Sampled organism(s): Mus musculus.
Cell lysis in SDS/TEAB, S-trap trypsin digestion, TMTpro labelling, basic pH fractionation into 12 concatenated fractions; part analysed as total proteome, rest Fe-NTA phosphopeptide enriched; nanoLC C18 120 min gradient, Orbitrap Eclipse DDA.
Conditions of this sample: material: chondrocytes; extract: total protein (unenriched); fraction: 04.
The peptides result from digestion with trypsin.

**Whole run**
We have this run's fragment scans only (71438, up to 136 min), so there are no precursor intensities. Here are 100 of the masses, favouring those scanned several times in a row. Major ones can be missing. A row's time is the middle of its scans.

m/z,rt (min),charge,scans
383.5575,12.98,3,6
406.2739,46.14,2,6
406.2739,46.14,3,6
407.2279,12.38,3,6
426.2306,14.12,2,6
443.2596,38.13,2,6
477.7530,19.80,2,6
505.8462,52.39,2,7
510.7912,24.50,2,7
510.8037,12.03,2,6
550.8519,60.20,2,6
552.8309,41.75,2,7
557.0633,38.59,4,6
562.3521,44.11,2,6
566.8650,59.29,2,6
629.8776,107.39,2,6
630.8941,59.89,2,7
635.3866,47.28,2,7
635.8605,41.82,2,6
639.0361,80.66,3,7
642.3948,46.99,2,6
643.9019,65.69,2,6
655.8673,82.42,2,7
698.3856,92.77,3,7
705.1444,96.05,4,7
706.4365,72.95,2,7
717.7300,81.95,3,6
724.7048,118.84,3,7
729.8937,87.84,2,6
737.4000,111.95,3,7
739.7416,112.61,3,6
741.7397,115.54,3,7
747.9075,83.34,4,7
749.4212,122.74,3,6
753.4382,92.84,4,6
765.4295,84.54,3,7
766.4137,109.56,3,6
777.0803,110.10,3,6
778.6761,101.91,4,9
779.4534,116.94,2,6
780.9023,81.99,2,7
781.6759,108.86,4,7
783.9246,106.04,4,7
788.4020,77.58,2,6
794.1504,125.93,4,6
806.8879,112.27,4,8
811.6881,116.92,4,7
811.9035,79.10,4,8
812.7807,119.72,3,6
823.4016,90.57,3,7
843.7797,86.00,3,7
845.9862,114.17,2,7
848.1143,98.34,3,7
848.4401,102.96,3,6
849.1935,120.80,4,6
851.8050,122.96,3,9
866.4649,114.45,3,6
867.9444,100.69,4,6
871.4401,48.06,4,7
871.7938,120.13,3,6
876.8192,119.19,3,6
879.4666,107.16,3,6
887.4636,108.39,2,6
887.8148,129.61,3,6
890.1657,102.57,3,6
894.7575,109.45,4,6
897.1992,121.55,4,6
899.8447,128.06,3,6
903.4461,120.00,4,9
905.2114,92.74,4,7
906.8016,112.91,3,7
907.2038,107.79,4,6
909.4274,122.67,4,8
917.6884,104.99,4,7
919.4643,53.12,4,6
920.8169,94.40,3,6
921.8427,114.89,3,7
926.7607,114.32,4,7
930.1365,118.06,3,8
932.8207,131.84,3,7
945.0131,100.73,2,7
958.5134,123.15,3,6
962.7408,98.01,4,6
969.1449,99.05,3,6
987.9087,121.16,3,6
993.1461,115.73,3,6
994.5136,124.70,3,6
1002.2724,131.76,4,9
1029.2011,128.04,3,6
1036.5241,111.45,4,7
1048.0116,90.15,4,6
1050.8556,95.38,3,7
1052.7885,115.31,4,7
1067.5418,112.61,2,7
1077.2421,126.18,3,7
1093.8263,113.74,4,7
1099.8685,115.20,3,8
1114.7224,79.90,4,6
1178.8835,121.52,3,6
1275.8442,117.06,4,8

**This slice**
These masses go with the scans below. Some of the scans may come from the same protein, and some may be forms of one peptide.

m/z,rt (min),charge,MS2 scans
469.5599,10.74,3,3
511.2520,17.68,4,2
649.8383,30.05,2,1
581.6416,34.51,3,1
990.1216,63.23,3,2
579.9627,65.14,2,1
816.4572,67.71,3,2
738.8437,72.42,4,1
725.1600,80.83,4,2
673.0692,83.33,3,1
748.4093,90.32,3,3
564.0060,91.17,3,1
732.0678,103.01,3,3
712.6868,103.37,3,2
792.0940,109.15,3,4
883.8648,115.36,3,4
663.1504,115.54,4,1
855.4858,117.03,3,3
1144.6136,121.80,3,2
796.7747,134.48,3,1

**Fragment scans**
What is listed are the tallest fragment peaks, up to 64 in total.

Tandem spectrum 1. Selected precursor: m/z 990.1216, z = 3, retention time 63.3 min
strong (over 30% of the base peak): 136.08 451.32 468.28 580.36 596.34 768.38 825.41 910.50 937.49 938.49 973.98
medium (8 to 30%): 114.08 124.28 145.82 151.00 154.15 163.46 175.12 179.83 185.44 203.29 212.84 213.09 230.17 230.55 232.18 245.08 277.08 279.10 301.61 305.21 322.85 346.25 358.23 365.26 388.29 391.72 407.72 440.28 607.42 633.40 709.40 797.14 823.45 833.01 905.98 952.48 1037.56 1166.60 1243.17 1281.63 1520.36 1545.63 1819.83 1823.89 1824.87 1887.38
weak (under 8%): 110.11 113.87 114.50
Top hit: [TMTpro]-YQGDGIVEDDEETM[Oxidation]ENNEEK[TMTpro] - 0.99
Protein: Bcl-2-associated transcription factor 1 (Bclaf1, Q8K019)
Annotated peaks: 451.32 is y1, 938.49 is b6, 825.41 is b5, 768.38 is b4, 910.50 is a6, 596.34 is b2, 468.28 is b1, 580.36 is y2, 937.49 is y5, 136.08 is immonium Y, 305.21 is cleaved tag, 1166.60 is b8, 1037.56 is b7, 1281.63 is b9, 823.45 is y4, 709.40 is y3, 245.08 is internal-ED, 277.08 is internal-M[Oxidation]E, 440.28 is a1

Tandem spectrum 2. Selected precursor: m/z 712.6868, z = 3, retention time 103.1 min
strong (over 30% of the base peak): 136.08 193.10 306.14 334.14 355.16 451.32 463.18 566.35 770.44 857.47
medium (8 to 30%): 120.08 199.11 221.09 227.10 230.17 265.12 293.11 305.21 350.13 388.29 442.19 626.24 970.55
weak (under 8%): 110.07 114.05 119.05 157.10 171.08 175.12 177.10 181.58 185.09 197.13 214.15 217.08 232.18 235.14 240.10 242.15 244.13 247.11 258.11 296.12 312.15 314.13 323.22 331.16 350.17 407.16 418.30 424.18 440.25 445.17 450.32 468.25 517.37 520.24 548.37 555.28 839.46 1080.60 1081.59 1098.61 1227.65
Top hit: [Acetyl]-AGYEYVSPEQLSGFDK[TMTpro] - 0.99
Protein: Ethanolaminephosphotransferase 1 (Selenoi, Q80TA1)
Annotated peaks: 136.08 is immonium Y, 451.32 is y1, 566.35 is y2, 857.47 is y5, 355.16 is internal-PEQ, 334.14 is b3, 306.14 is a3, 463.18 is b4, 193.10 is internal-GY-CO, 770.44 is y4, 120.08 is immonium F, 293.11 is internal-YE, 227.10 is internal-PE, 350.13 is internal-GYE, 442.19 is internal-SPEQ, 305.21 is cleaved tag, 970.55 is y6, 221.09 is internal-GY, 265.12 is internal-YE-CO, 626.24 is b5, 199.11 is internal-PE-CO, 314.13 is internal-SPE, 555.28 is internal-PEQLS, 185.09 is internal-SP, 296.12 is internal-SPE-H2O, 258.11 is internal-EQ, 171.08 is b2, 157.10 is internal-SP-CO, 240.10 is internal-EQ-H2O, 468.25 is internal-PEQL, 445.17 is b4-H2O, 1080.60 is y7-H2O, 839.46 is y5-H2O, 1081.59 is y7-NH3, 350.17 is internal-YVS, 214.15 is internal-QL-CO, 242.15 is internal-QL, 114.05 is b1, 1227.65 is y8, 1098.61 is y7, 407.16 is internal-SGFD

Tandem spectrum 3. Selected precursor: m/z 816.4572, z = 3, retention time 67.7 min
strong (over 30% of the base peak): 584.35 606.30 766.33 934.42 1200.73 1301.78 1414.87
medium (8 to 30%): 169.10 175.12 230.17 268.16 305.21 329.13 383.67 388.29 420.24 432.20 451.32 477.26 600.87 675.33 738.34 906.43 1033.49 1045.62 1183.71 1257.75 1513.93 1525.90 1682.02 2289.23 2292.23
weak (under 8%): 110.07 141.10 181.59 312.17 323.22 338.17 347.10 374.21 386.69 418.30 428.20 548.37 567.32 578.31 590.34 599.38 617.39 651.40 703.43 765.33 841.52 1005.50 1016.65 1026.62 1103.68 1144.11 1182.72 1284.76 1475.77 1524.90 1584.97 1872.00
Top hit: [TMTpro]-DGEC[Carbamidomethyl]PAVITPSK[TMTpro]PLAQR - 0.99
Protein: Isoform 2 of Choline transporter-like protein 2 (Slc44a2, Q8BY89-2) (or a close relative)
Annotated peaks: 1200.73 is y8, 766.33 is b4, 934.42 is b6, 1414.87 is y10, 1301.78 is y9, 606.30 is b3, 584.35 is y5, 1033.49 is b7, 420.24 is b1, 1682.02 is y13, 738.34 is a4, 175.12 is y1, 305.21 is cleaved tag, 1513.93 is y11, 600.87 is y8++, 169.10 is internal-PA, 906.43 is a6, 329.13 is internal-C[Carbamidomethyl]PA, 268.16 is internal-PAV, 1183.71 is y8-NH3, 477.26 is b2, 617.39 is internal-PSK[TMTpro], 141.10 is internal-PA-CO, 651.40 is y9++, 1103.68 is y7, 1584.97 is y12, 578.31 is a3, 567.32 is y5-NH3, 1005.50 is a7, 1016.65 is y6, 1284.76 is y9-NH3, 374.21 is y3, 1182.72 is y8-H2O, 841.52 is y13++, 599.38 is internal-PSK[TMTpro]-H2O, 347.10 is internal-GEC[Carbamidomethyl], 428.20 is internal-C[Carbamidomethyl]PAV

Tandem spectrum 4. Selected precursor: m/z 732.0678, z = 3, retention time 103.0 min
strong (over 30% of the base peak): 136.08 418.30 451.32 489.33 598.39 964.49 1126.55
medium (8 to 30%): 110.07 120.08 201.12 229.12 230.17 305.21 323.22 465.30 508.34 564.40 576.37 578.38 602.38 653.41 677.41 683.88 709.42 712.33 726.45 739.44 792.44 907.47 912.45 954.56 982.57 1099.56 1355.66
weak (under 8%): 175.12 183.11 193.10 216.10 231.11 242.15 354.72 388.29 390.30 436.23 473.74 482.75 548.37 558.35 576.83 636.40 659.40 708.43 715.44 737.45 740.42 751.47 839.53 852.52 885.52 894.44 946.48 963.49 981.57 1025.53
Top hit: [TMTpro]-LASTDDGYIDLQFK[TMTpro] - 0.99
Protein: Transmembrane protein 230 (Tmem230, Q8CIB6)
Annotated peaks: 964.49 is b7, 451.32 is y1, 136.08 is immonium Y, 598.39 is y2, 418.30 is b1, 489.33 is b2, 907.47 is b6, 120.08 is immonium F, 305.21 is cleaved tag, 576.37 is b3, 792.44 is b5, 726.45 is y3, 709.42 is y3-NH3, 201.12 is internal-ID-CO, 677.41 is b4, 954.56 is y5, 1355.66 is b10, 229.12 is internal-ID, 390.30 is a1, 839.53 is y4, 659.40 is b4-H2O, 946.48 is b7-H2O, 558.35 is b3-H2O, 708.43 is y3-H2O, 242.15 is internal-LQ, 548.37 is a3

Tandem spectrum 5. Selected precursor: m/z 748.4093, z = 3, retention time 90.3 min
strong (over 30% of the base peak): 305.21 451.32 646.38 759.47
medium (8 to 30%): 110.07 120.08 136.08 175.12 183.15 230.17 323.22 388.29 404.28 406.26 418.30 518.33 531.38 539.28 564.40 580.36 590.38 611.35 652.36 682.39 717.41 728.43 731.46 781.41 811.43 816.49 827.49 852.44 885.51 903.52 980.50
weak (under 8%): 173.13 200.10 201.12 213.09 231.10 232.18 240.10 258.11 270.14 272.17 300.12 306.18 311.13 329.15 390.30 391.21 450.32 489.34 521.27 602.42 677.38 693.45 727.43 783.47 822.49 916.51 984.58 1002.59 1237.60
Top hit: [TMTpro]-SM[Oxidation]LEAQQEALEELK[TMTpro] - 0.99
Protein: Large ribosomal subunit protein mL40 (Mrpl40, Q9Z2Q5)
Annotated peaks: 451.32 is y1, 305.21 is cleaved tag, 564.40 is y2, 781.41 is b4, 852.44 is b5, 652.36 is b3, 539.28 is b2, 980.50 is b6, 717.41 is b4-CH4SO, 822.49 is y4, 311.13 is internal-EAQ-H2O, 693.45 is y3, 521.27 is b2-H2O, 329.15 is internal-EAQ, 1237.60 is b8, 916.51 is b6-CH4SO

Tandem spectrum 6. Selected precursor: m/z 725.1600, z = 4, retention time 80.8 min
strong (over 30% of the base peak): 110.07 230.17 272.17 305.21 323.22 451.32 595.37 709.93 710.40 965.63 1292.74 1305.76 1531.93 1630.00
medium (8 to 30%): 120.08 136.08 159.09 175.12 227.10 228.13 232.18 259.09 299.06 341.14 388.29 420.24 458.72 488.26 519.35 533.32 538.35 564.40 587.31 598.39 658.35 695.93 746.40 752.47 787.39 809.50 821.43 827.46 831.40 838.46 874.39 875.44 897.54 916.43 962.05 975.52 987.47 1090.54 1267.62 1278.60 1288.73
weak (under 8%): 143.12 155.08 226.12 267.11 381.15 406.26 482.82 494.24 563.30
Top hit: [TMTpro]-DIK[TMTpro]PENLLVYEHQDGSK[TMTpro] - 0.99
Protein: Serine/threonine-protein kinase DCLK1 (Dclk1, Q9JLM8)
Annotated peaks: 451.32 is y1, 1531.93 is b8, 1305.76 is b6, 709.93 is b7++, 110.07 is immonium H, 595.37 is y3, 965.63 is b3, 710.40 is y4, 305.21 is cleaved tag, 136.08 is immonium Y, 341.14 is internal-PEN, 420.24 is b1, 975.52 is y6, 838.46 is y5, 488.26 is y6++, 962.05 is b11++, 533.32 is b2, 1267.62 is y8, 538.35 is y2, 228.13 is internal-NL, 821.43 is y5-NH3, 227.10 is internal-PE, 897.54 is b10++, 381.15 is internal-HQD, 267.11 is internal-EH

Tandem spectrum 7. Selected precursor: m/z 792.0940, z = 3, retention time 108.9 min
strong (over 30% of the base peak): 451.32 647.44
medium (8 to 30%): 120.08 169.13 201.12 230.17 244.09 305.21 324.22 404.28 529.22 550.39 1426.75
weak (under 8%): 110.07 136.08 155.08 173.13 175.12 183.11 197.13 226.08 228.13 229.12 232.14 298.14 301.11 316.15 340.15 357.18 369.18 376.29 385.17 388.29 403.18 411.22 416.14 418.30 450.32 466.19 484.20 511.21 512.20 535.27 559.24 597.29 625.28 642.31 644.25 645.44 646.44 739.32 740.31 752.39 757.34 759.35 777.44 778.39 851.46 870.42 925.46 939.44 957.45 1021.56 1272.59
Top hit: LDGNELDLSLSDLNEVPVK[TMTpro] - 0.99
Protein: Leucine-rich repeat-containing protein 59 (Lrrc59, Q922Q8)
Annotated peaks: 647.44 is y3, 451.32 is y1, 550.39 is y2, 201.12 is a2, 169.13 is internal-VP-CO, 244.09 is internal-NE, 305.21 is cleaved tag, 324.22 is y3++, 529.22 is b5, 757.34 is b7, 226.08 is internal-NE-H2O, 229.12 is b2, 512.20 is b5-NH3, 298.14 is internal-DLS-H2O, 416.14 is internal-DGNE, 316.15 is internal-DLS, 939.44 is b9-H2O, 197.13 is internal-VP, 642.31 is b6, 1272.59 is b12, 740.31 is b7-NH3, 357.18 is internal-NEL, 511.21 is b5-H2O, 957.45 is b9, 228.13 is internal-LN, 301.11 is internal-GNE, 739.32 is b7-H2O, 403.18 is internal-SLSD, 870.42 is b8, 625.28 is b6-NH3

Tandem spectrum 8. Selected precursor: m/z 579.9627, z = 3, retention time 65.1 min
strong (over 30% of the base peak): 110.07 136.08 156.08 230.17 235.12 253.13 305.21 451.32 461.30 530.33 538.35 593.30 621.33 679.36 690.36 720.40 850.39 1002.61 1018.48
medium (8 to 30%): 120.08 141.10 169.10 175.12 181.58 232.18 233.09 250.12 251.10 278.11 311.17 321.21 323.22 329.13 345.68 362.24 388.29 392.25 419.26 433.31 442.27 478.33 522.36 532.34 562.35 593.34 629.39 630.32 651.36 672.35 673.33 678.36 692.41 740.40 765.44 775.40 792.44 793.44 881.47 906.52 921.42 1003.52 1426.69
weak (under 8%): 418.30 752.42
Top hit: [TMTpro]-GVC[Carbamidomethyl]VPAC[Carbamidomethyl]PPGTYR - 0.99
Protein: Insulin-like growth factor 1 receptor (Igf1r, Q60751)
Annotated peaks: 621.33 is b3, 690.36 is y6, 1018.48 is y9, 461.30 is b2, 720.40 is b4, 136.08 is immonium Y, 593.30 is y5, 850.39 is y7, 305.21 is cleaved tag, 362.24 is b1, 175.12 is y1, 673.33 is y6-NH3, 921.42 is y8, 692.41 is a4, 169.10 is internal-PA, 593.34 is a3, 433.31 is a2, 141.10 is internal-PA-CO, 329.13 is internal-PAC[Carbamidomethyl], 345.68 is y6++, 672.35 is y6-H2O

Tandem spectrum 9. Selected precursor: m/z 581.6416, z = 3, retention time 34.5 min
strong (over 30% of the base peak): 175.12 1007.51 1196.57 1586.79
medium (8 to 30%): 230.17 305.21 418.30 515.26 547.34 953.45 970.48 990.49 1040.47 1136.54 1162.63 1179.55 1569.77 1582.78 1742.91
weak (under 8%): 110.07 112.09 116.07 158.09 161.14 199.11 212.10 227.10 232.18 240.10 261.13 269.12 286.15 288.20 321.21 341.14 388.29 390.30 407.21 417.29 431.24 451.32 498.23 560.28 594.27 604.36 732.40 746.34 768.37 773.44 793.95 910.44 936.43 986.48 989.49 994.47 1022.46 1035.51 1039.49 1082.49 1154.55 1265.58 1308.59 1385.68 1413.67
Top hit: [TMTpro]-LEPEGQNRPNER - 0.90
Protein: Histone-lysine N-methyltransferase NSD3 (Nsd3, Q6P2L6)
Annotated peaks: 1196.57 is y10, 175.12 is y1, 1179.55 is y10-NH3, 547.34 is b2, 515.26 is y4, 970.48 is y8, 418.30 is b1, 953.45 is y8-NH3, 1742.91 is parent, 305.21 is cleaved tag, 158.09 is y1-NH3, 1082.49 is y9-NH3, 768.37 is y6-NH3, 1308.59 is y11-NH3, 390.30 is a1, 286.15 is y2-H2O, 498.23 is y4-NH3, 112.09 is immonium R-NH3, 341.14 is internal-PNE, 773.44 is b4
Probably co-isolated: [TMTpro]-LGEEQQR (2+, m/z 582.32): 431.24 is y3, 560.28 is y4, 604.36 is b3, 746.34 is y6

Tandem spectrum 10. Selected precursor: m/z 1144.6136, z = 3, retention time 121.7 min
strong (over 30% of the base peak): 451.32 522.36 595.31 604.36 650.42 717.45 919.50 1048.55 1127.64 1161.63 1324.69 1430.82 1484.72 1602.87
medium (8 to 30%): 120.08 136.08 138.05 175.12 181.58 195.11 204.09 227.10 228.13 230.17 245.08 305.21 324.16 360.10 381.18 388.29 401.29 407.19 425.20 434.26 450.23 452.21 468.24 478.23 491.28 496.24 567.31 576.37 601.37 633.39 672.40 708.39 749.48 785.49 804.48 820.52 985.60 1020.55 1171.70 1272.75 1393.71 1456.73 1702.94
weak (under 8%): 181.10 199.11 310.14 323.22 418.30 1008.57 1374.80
Top hit: no confident match

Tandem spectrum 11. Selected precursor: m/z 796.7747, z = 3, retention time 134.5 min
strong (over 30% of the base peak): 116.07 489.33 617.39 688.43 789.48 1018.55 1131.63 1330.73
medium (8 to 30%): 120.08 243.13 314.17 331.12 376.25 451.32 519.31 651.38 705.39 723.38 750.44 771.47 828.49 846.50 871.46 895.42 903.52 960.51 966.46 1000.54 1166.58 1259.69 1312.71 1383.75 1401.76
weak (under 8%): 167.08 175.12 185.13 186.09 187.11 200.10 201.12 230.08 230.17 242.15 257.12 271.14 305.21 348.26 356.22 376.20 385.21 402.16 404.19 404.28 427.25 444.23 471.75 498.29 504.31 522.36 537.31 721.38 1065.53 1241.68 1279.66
Top hit: [TMTpro]-ALQATGGDIQAALELIFAGGAP - 0.99
Protein: Ubiquitin-like protein 7 (Ubl7, Q91W67)
Annotated peaks: 1018.55 is b8, 1330.73 is b11, 617.39 is b3, 688.43 is b4, 1131.63 is b9, 789.48 is b5, 116.07 is y1, 489.33 is b2, 376.25 is b1, 1401.76 is b12, 1000.54 is b8-H2O, 1259.69 is b10, 120.08 is immonium F, 1312.71 is b11-H2O, 331.12 is internal-TGGD, 903.52 is b7, 846.50 is b6, 828.49 is b6-H2O, 243.13 is internal-LE, 771.47 is b5-H2O, 1383.75 is b12-H2O, 1241.68 is b10-H2O, 186.09 is internal-AGG, 257.12 is internal-AGGA, 242.15 is internal-LQ, 187.11 is y2, 356.22 is internal-LEL, 427.25 is internal-ALEL, 271.14 is internal-QAA, 200.10 is internal-QA, 305.21 is cleaved tag, 348.26 is a1, 385.21 is internal-AALE, 230.08 is internal-GGD, 185.13 is internal-AL

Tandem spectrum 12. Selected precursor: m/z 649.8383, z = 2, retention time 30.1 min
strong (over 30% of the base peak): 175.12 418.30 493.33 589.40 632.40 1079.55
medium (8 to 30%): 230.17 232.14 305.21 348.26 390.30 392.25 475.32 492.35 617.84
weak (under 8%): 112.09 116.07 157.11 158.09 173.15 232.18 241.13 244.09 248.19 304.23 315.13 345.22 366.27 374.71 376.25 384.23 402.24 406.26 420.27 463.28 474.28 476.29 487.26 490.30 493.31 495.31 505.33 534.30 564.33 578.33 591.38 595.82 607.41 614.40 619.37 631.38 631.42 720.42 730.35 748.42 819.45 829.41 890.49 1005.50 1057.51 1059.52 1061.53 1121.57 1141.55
Top hit: [TMTpro]-TVNEAASM[Oxidation]R - 0.90
Protein: Insulin-like growth factor 1 receptor (Igf1r, Q60751)
Annotated peaks: 175.12 is y1, 617.84 is parent-CH4SO++, 305.21 is cleaved tag, 748.42 is b4, 487.26 is y5-CH4SO, 158.09 is y1-NH3, 619.37 is b3, 112.09 is immonium R-NH3, 890.49 is b6, 406.26 is b1, 819.45 is b5, 505.33 is b2, 157.11 is y1-H2O, 720.42 is a4, 829.41 is y8-CH4SO, 591.38 is a3, 730.35 is y7-CH4SO

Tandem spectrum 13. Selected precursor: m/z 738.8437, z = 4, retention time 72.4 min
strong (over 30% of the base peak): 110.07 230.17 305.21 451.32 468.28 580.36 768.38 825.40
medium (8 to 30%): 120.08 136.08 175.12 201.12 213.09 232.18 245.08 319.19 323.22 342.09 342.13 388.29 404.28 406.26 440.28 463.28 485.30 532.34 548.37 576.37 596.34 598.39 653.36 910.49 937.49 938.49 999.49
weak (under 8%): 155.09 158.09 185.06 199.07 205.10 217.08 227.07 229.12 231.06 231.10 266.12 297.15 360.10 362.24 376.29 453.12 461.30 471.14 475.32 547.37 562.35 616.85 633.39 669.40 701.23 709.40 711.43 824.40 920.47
Compared with scan 1, this peptide measures about 16.00 Da lighter. The peaks in common include scan 1's b2, b4, b5, b6, y1, y2, y3 and y5.
Top hit: [TMTpro]-YQGDGIVEDDEETMENNEEK[TMTpro] - 0.99
Protein: Bcl-2-associated transcription factor 1 (Bclaf1, Q8K019)
Annotated peaks: 825.40 is b5, 451.32 is y1, 305.21 is cleaved tag, 468.28 is b1, 768.38 is b4, 580.36 is y2, 938.49 is b6, 596.34 is b2, 440.28 is a1, 136.08 is immonium Y, 910.49 is a6, 213.09 is internal-ET-H2O, 245.08 is internal-ED, 342.09 is internal-EDD-H2O, 937.49 is y5, 201.12 is internal-VE-CO, 653.36 is b3, 227.07 is internal-ED-H2O, 360.10 is internal-EDD, 231.06 is internal-DD, 217.08 is internal-ED-CO, 229.12 is internal-VE, 562.35 is y2-H2O, 231.10 is internal-ET, 709.40 is y3

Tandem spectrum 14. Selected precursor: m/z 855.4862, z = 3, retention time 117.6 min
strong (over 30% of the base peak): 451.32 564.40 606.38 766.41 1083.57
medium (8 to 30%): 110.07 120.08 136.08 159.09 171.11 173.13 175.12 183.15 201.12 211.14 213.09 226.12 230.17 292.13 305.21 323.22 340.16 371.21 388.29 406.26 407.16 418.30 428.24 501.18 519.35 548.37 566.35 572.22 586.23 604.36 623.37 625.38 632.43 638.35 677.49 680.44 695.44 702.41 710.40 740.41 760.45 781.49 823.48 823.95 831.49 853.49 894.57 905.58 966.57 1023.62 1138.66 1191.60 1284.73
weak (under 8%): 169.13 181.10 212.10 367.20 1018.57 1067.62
Top hit: [TMTpro]-TISPQNMDILQNPLMIK[TMTpro] - 0.99
Protein: Alpha-N-acetylgalactosaminidase (Naga, Q9QWR8)
Annotated peaks: 451.32 is y1, 606.38 is b3, 564.40 is y2, 305.21 is cleaved tag, 1191.60 is b8, 695.44 is y3, 905.58 is y5, 831.49 is b5, 519.35 is b2, 586.23 is internal-PQNMD, 406.26 is b1, 340.16 is internal-PQN

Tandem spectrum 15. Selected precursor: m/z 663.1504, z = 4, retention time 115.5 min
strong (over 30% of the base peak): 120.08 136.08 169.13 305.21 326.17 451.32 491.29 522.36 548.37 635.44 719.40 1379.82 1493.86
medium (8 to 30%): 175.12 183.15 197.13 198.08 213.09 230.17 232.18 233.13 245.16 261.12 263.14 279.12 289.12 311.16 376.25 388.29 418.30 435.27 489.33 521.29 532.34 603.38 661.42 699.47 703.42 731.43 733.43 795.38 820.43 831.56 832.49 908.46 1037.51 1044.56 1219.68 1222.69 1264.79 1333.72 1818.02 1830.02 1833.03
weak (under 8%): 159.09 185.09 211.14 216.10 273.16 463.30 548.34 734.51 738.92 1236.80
Top hit: [TMTpro]-WLDLK[TMTpro]DNPLDPVLAK[TMTpro] - 0.99
Protein: Leucine-rich repeat-containing protein 59 (Lrrc59, Q922Q8)
Annotated peaks: 451.32 is y1, 1493.86 is b7, 522.36 is y2, 635.44 is y3, 719.40 is b3, 1379.82 is b6, 305.21 is cleaved tag, 326.17 is internal-PLD, 491.29 is b1, 1264.79 is b5, 831.56 is y5, 832.49 is b4, 661.42 is internal-DLK[TMTpro], 159.09 is immonium W, 1236.80 is a5, 463.30 is a1, 738.92 is b7-NH3++, 734.51 is y4

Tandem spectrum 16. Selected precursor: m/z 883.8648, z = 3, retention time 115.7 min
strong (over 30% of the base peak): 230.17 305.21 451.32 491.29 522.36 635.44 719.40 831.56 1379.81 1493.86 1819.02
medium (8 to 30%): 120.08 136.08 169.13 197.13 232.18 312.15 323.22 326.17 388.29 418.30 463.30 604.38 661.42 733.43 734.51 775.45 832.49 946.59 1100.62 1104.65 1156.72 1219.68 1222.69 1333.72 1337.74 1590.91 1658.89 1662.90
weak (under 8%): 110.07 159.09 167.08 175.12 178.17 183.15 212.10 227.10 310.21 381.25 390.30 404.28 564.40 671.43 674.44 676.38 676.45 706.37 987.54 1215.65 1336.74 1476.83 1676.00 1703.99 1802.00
The same neutral mass as scan 15, at another charge and at about the same time. Recurring here: that scan's b4, b6, b7, y1, y2, y3, y4 and y5.
Top hit: [TMTpro]-WLDLK[TMTpro]DNPLDPVLAK[TMTpro] - 0.99
Protein: Leucine-rich repeat-containing protein 59 (Lrrc59, Q922Q8)
Annotated peaks: 831.56 is y5, 451.32 is y1, 522.36 is y2, 635.44 is y3, 719.40 is b3, 1819.02 is b10, 1379.81 is b6, 1493.86 is b7, 305.21 is cleaved tag, 491.29 is b1, 169.13 is internal-PV-CO, 1156.72 is y8, 832.49 is b4, 463.30 is a1, 946.59 is y6, 604.38 is b2, 197.13 is internal-PV, 326.17 is internal-PLD, 1590.91 is b8, 661.42 is internal-DLK[TMTpro], 312.15 is internal-DPV, 734.51 is y4, 1676.00 is a9, 1802.00 is b10-NH3, 310.21 is internal-PVL, 1703.99 is b9, 1476.83 is b7-NH3, 212.10 is internal-NP, 381.25 is internal-PVLA, 159.09 is immonium W

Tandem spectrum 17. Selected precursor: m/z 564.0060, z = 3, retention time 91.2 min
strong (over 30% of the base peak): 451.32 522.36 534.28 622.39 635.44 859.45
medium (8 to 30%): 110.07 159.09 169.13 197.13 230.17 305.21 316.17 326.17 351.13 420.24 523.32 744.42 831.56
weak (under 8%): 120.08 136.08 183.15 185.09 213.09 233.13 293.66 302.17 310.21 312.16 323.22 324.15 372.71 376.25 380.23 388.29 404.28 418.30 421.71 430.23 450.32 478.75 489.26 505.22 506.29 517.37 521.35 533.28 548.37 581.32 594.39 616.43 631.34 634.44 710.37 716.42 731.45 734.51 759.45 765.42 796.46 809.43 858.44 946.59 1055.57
Relative to scan 15, this peptide measures about 959.58 Da lighter. Recurring here: scan 15's y1, y2, y3, y4 and y5. Shifted by that mass: that scan's b6 to 420.24 (b1 here), b7 to 534.28 (b2 here).
Top hit: [TMTpro]-DNPLDPVLAK[TMTpro] - 0.99
Protein: Leucine-rich repeat-containing protein 59 (Lrrc59, Q922Q8)
Annotated peaks: 534.28 is b2, 859.45 is b5, 451.32 is y1, 522.36 is y2, 635.44 is y3, 169.13 is internal-PV-CO, 831.56 is y5, 197.13 is internal-PV, 744.42 is b4, 420.24 is b1, 326.17 is internal-PLD, 305.21 is cleaved tag, 734.51 is y4, 716.42 is a4, 631.34 is b3, 310.21 is internal-PVL, 506.29 is a2, 1055.57 is b7, 312.16 is internal-DPV, 185.09 is internal-DP-CO, 213.09 is internal-DP, 946.59 is y6

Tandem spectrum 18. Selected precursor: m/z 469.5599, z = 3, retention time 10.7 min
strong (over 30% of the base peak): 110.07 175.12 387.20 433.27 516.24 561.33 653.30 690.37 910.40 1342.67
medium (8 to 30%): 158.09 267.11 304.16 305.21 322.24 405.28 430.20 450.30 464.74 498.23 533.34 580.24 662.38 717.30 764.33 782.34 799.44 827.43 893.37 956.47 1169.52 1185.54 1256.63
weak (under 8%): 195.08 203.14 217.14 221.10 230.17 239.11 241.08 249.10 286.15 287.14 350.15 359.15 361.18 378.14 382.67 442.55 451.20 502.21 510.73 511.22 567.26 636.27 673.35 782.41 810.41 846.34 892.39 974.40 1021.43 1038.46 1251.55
Top hit: [TMTpro]-QQEHEM[Oxidation]ER - 0.99
Protein: Large ribosomal subunit protein mL40 (Mrpl40, Q9Z2Q5)
Annotated peaks: 653.30 is y5-CH4SO, 433.27 is b1, 516.24 is y4-CH4SO, 110.07 is immonium H, 690.37 is b3, 387.20 is y3-CH4SO, 561.33 is b2, 175.12 is y1, 910.40 is y7-CH4SO, 782.34 is y6-CH4SO, 305.21 is cleaved tag, 827.43 is b4, 580.24 is y4, 304.16 is y2, 662.38 is a3, 267.11 is internal-EH, 405.28 is a1, 799.44 is a4, 956.47 is b5, 717.30 is y5, 533.34 is a2, 158.09 is y1-NH3, 249.10 is internal-EH-H2O, 239.11 is internal-EH-CO, 451.20 is y3, 673.35 is b3-NH3, 810.41 is b4-NH3, 359.15 is y5++, 287.14 is y2-NH3, 286.15 is y2-H2O, 846.34 is y6, 974.40 is y7, 350.15 is y5-H2O++

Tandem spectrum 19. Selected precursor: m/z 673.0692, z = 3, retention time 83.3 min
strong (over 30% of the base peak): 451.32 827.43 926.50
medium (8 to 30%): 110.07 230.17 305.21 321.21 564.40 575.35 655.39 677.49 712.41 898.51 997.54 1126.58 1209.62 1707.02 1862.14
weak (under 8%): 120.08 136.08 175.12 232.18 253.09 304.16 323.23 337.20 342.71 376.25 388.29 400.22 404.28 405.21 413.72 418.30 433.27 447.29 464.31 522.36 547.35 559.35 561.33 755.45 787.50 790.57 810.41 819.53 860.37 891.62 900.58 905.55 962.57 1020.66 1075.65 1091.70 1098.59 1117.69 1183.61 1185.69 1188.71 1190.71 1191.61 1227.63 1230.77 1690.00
Top hit: [TMTpro]-AAQHDVAETILLK[TMTpro] - 0.99
Protein: Nucleolar pre-ribosomal-associated protein 1 (Urb1, Q571H0)
Annotated peaks: 827.43 is b5, 926.50 is b6, 451.32 is y1, 1209.62 is b9-H2O, 575.35 is b3, 997.54 is b7, 564.40 is y2, 677.49 is y3, 110.07 is immonium H, 712.41 is b4, 1126.58 is b8, 898.51 is a6, 305.21 is cleaved tag, 447.29 is b2, 253.09 is internal-HD, 810.41 is b5-NH3, 1227.63 is b9, 376.25 is b1, 790.57 is y4, 891.62 is y5, 547.35 is a3, 1091.70 is y7, 405.21 is b5-H2O++, 1020.66 is y6, 1098.59 is a8

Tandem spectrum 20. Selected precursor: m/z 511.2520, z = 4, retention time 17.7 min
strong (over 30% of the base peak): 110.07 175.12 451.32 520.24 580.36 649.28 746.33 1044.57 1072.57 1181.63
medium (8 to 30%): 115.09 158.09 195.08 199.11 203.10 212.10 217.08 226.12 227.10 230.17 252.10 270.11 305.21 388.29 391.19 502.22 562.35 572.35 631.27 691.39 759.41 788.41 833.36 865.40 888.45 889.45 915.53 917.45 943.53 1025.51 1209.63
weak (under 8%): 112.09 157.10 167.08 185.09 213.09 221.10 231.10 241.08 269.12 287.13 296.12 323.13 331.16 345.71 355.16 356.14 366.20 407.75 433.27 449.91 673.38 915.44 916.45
Top hit: [TMTpro]-QRPQEEHSPEESER - 0.99
Protein: Large ribosomal subunit protein mL40 (Mrpl40, Q9Z2Q5)
Annotated peaks: 110.07 is immonium H, 1072.57 is b6, 1044.57 is a6, 746.33 is y6, 649.28 is y5, 175.12 is y1, 520.24 is y4, 1181.63 is a7, 915.53 is a5, 391.19 is y3, 943.53 is b5, 305.21 is cleaved tag, 631.27 is y5-H2O, 199.11 is internal-PE-CO, 1209.63 is b7, 227.10 is internal-PE, 833.36 is y7, 158.09 is y1-NH3, 502.22 is y4-H2O, 572.35 is b2-NH3, 226.12 is internal-PQ, 217.08 is internal-ES, 407.75 is b4++, 157.10 is internal-SP-CO, 167.08 is internal-SP-H2O, 433.27 is b1, 185.09 is internal-SP, 112.09 is immonium R-NH3, 287.13 is y2-NH3, 356.14 is internal-PEE, 355.16 is internal-PQE

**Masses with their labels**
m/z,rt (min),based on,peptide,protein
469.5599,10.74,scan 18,[TMTpro]-QQEHEM[Oxidation]ER,Mrpl40
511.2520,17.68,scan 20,[TMTpro]-QRPQEEHSPEESER,Mrpl40
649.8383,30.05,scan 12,[TMTpro]-TVNEAASM[Oxidation]R,Igf1r
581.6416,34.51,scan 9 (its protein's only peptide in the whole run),[TMTpro]-LEPEGQNRPNER,Nsd3 (rests on one peptide)
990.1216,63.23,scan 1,[TMTpro]-YQGDGIVEDDEETM[Oxidation]ENNEEK[TMTpro],Bclaf1
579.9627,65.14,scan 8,[TMTpro]-GVC[Carbamidomethyl]VPAC[Carbamidomethyl]PPGTYR,Igf1r
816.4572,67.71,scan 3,[TMTpro]-DGEC[Carbamidomethyl]PAVITPSK[TMTpro]PLAQR,Slc44a2 (or a close relative)
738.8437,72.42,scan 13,[TMTpro]-YQGDGIVEDDEETMENNEEK[TMTpro],Bclaf1
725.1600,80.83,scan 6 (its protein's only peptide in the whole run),[TMTpro]-DIK[TMTpro]PENLLVYEHQDGSK[TMTpro],Dclk1 (rests on one peptide)
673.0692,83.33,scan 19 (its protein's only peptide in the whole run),[TMTpro]-AAQHDVAETILLK[TMTpro],Urb1 (rests on one peptide)
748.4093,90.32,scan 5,[TMTpro]-SM[Oxidation]LEAQQEALEELK[TMTpro],Mrpl40
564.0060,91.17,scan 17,[TMTpro]-DNPLDPVLAK[TMTpro],Lrrc59
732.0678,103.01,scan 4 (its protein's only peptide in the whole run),[TMTpro]-LASTDDGYIDLQFK[TMTpro],Tmem230 (rests on one peptide)
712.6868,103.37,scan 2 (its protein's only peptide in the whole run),[Acetyl]-AGYEYVSPEQLSGFDK[TMTpro],Selenoi (rests on one peptide)
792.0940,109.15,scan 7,LDGNELDLSLSDLNEVPVK[TMTpro],Lrrc59
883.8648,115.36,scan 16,[TMTpro]-WLDLK[TMTpro]DNPLDPVLAK[TMTpro],Lrrc59
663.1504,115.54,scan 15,[TMTpro]-WLDLK[TMTpro]DNPLDPVLAK[TMTpro],Lrrc59
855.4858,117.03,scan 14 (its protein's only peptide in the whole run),[TMTpro]-TISPQNMDILQNPLMIK[TMTpro],Naga (rests on one peptide)
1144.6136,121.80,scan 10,unknown,-
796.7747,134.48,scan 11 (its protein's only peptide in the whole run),[TMTpro]-ALQATGGDIQAALELIFAGGAP,Ubl7 (rests on one peptide)

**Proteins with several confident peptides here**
- Scans 5, 18 and 20: 3 peptides of Large ribosomal subunit protein mL40 (Mrpl40, Q9Z2Q5). These scans cover residues 100-113, 126-133 and 138-151 of its 206 residues.
- Scans 7, 15, 16 and 17: 3 peptides of Leucine-rich repeat-containing protein 59 (Lrrc59, Q922Q8). These scans cover residues 15-33 and 112-126 of its 307 residues.
- Scans 8 and 12: 2 peptides of Insulin-like growth factor 1 receptor (Igf1r, Q60751). These scans cover residues 258-270 and 1035-1043 of its 1373 residues.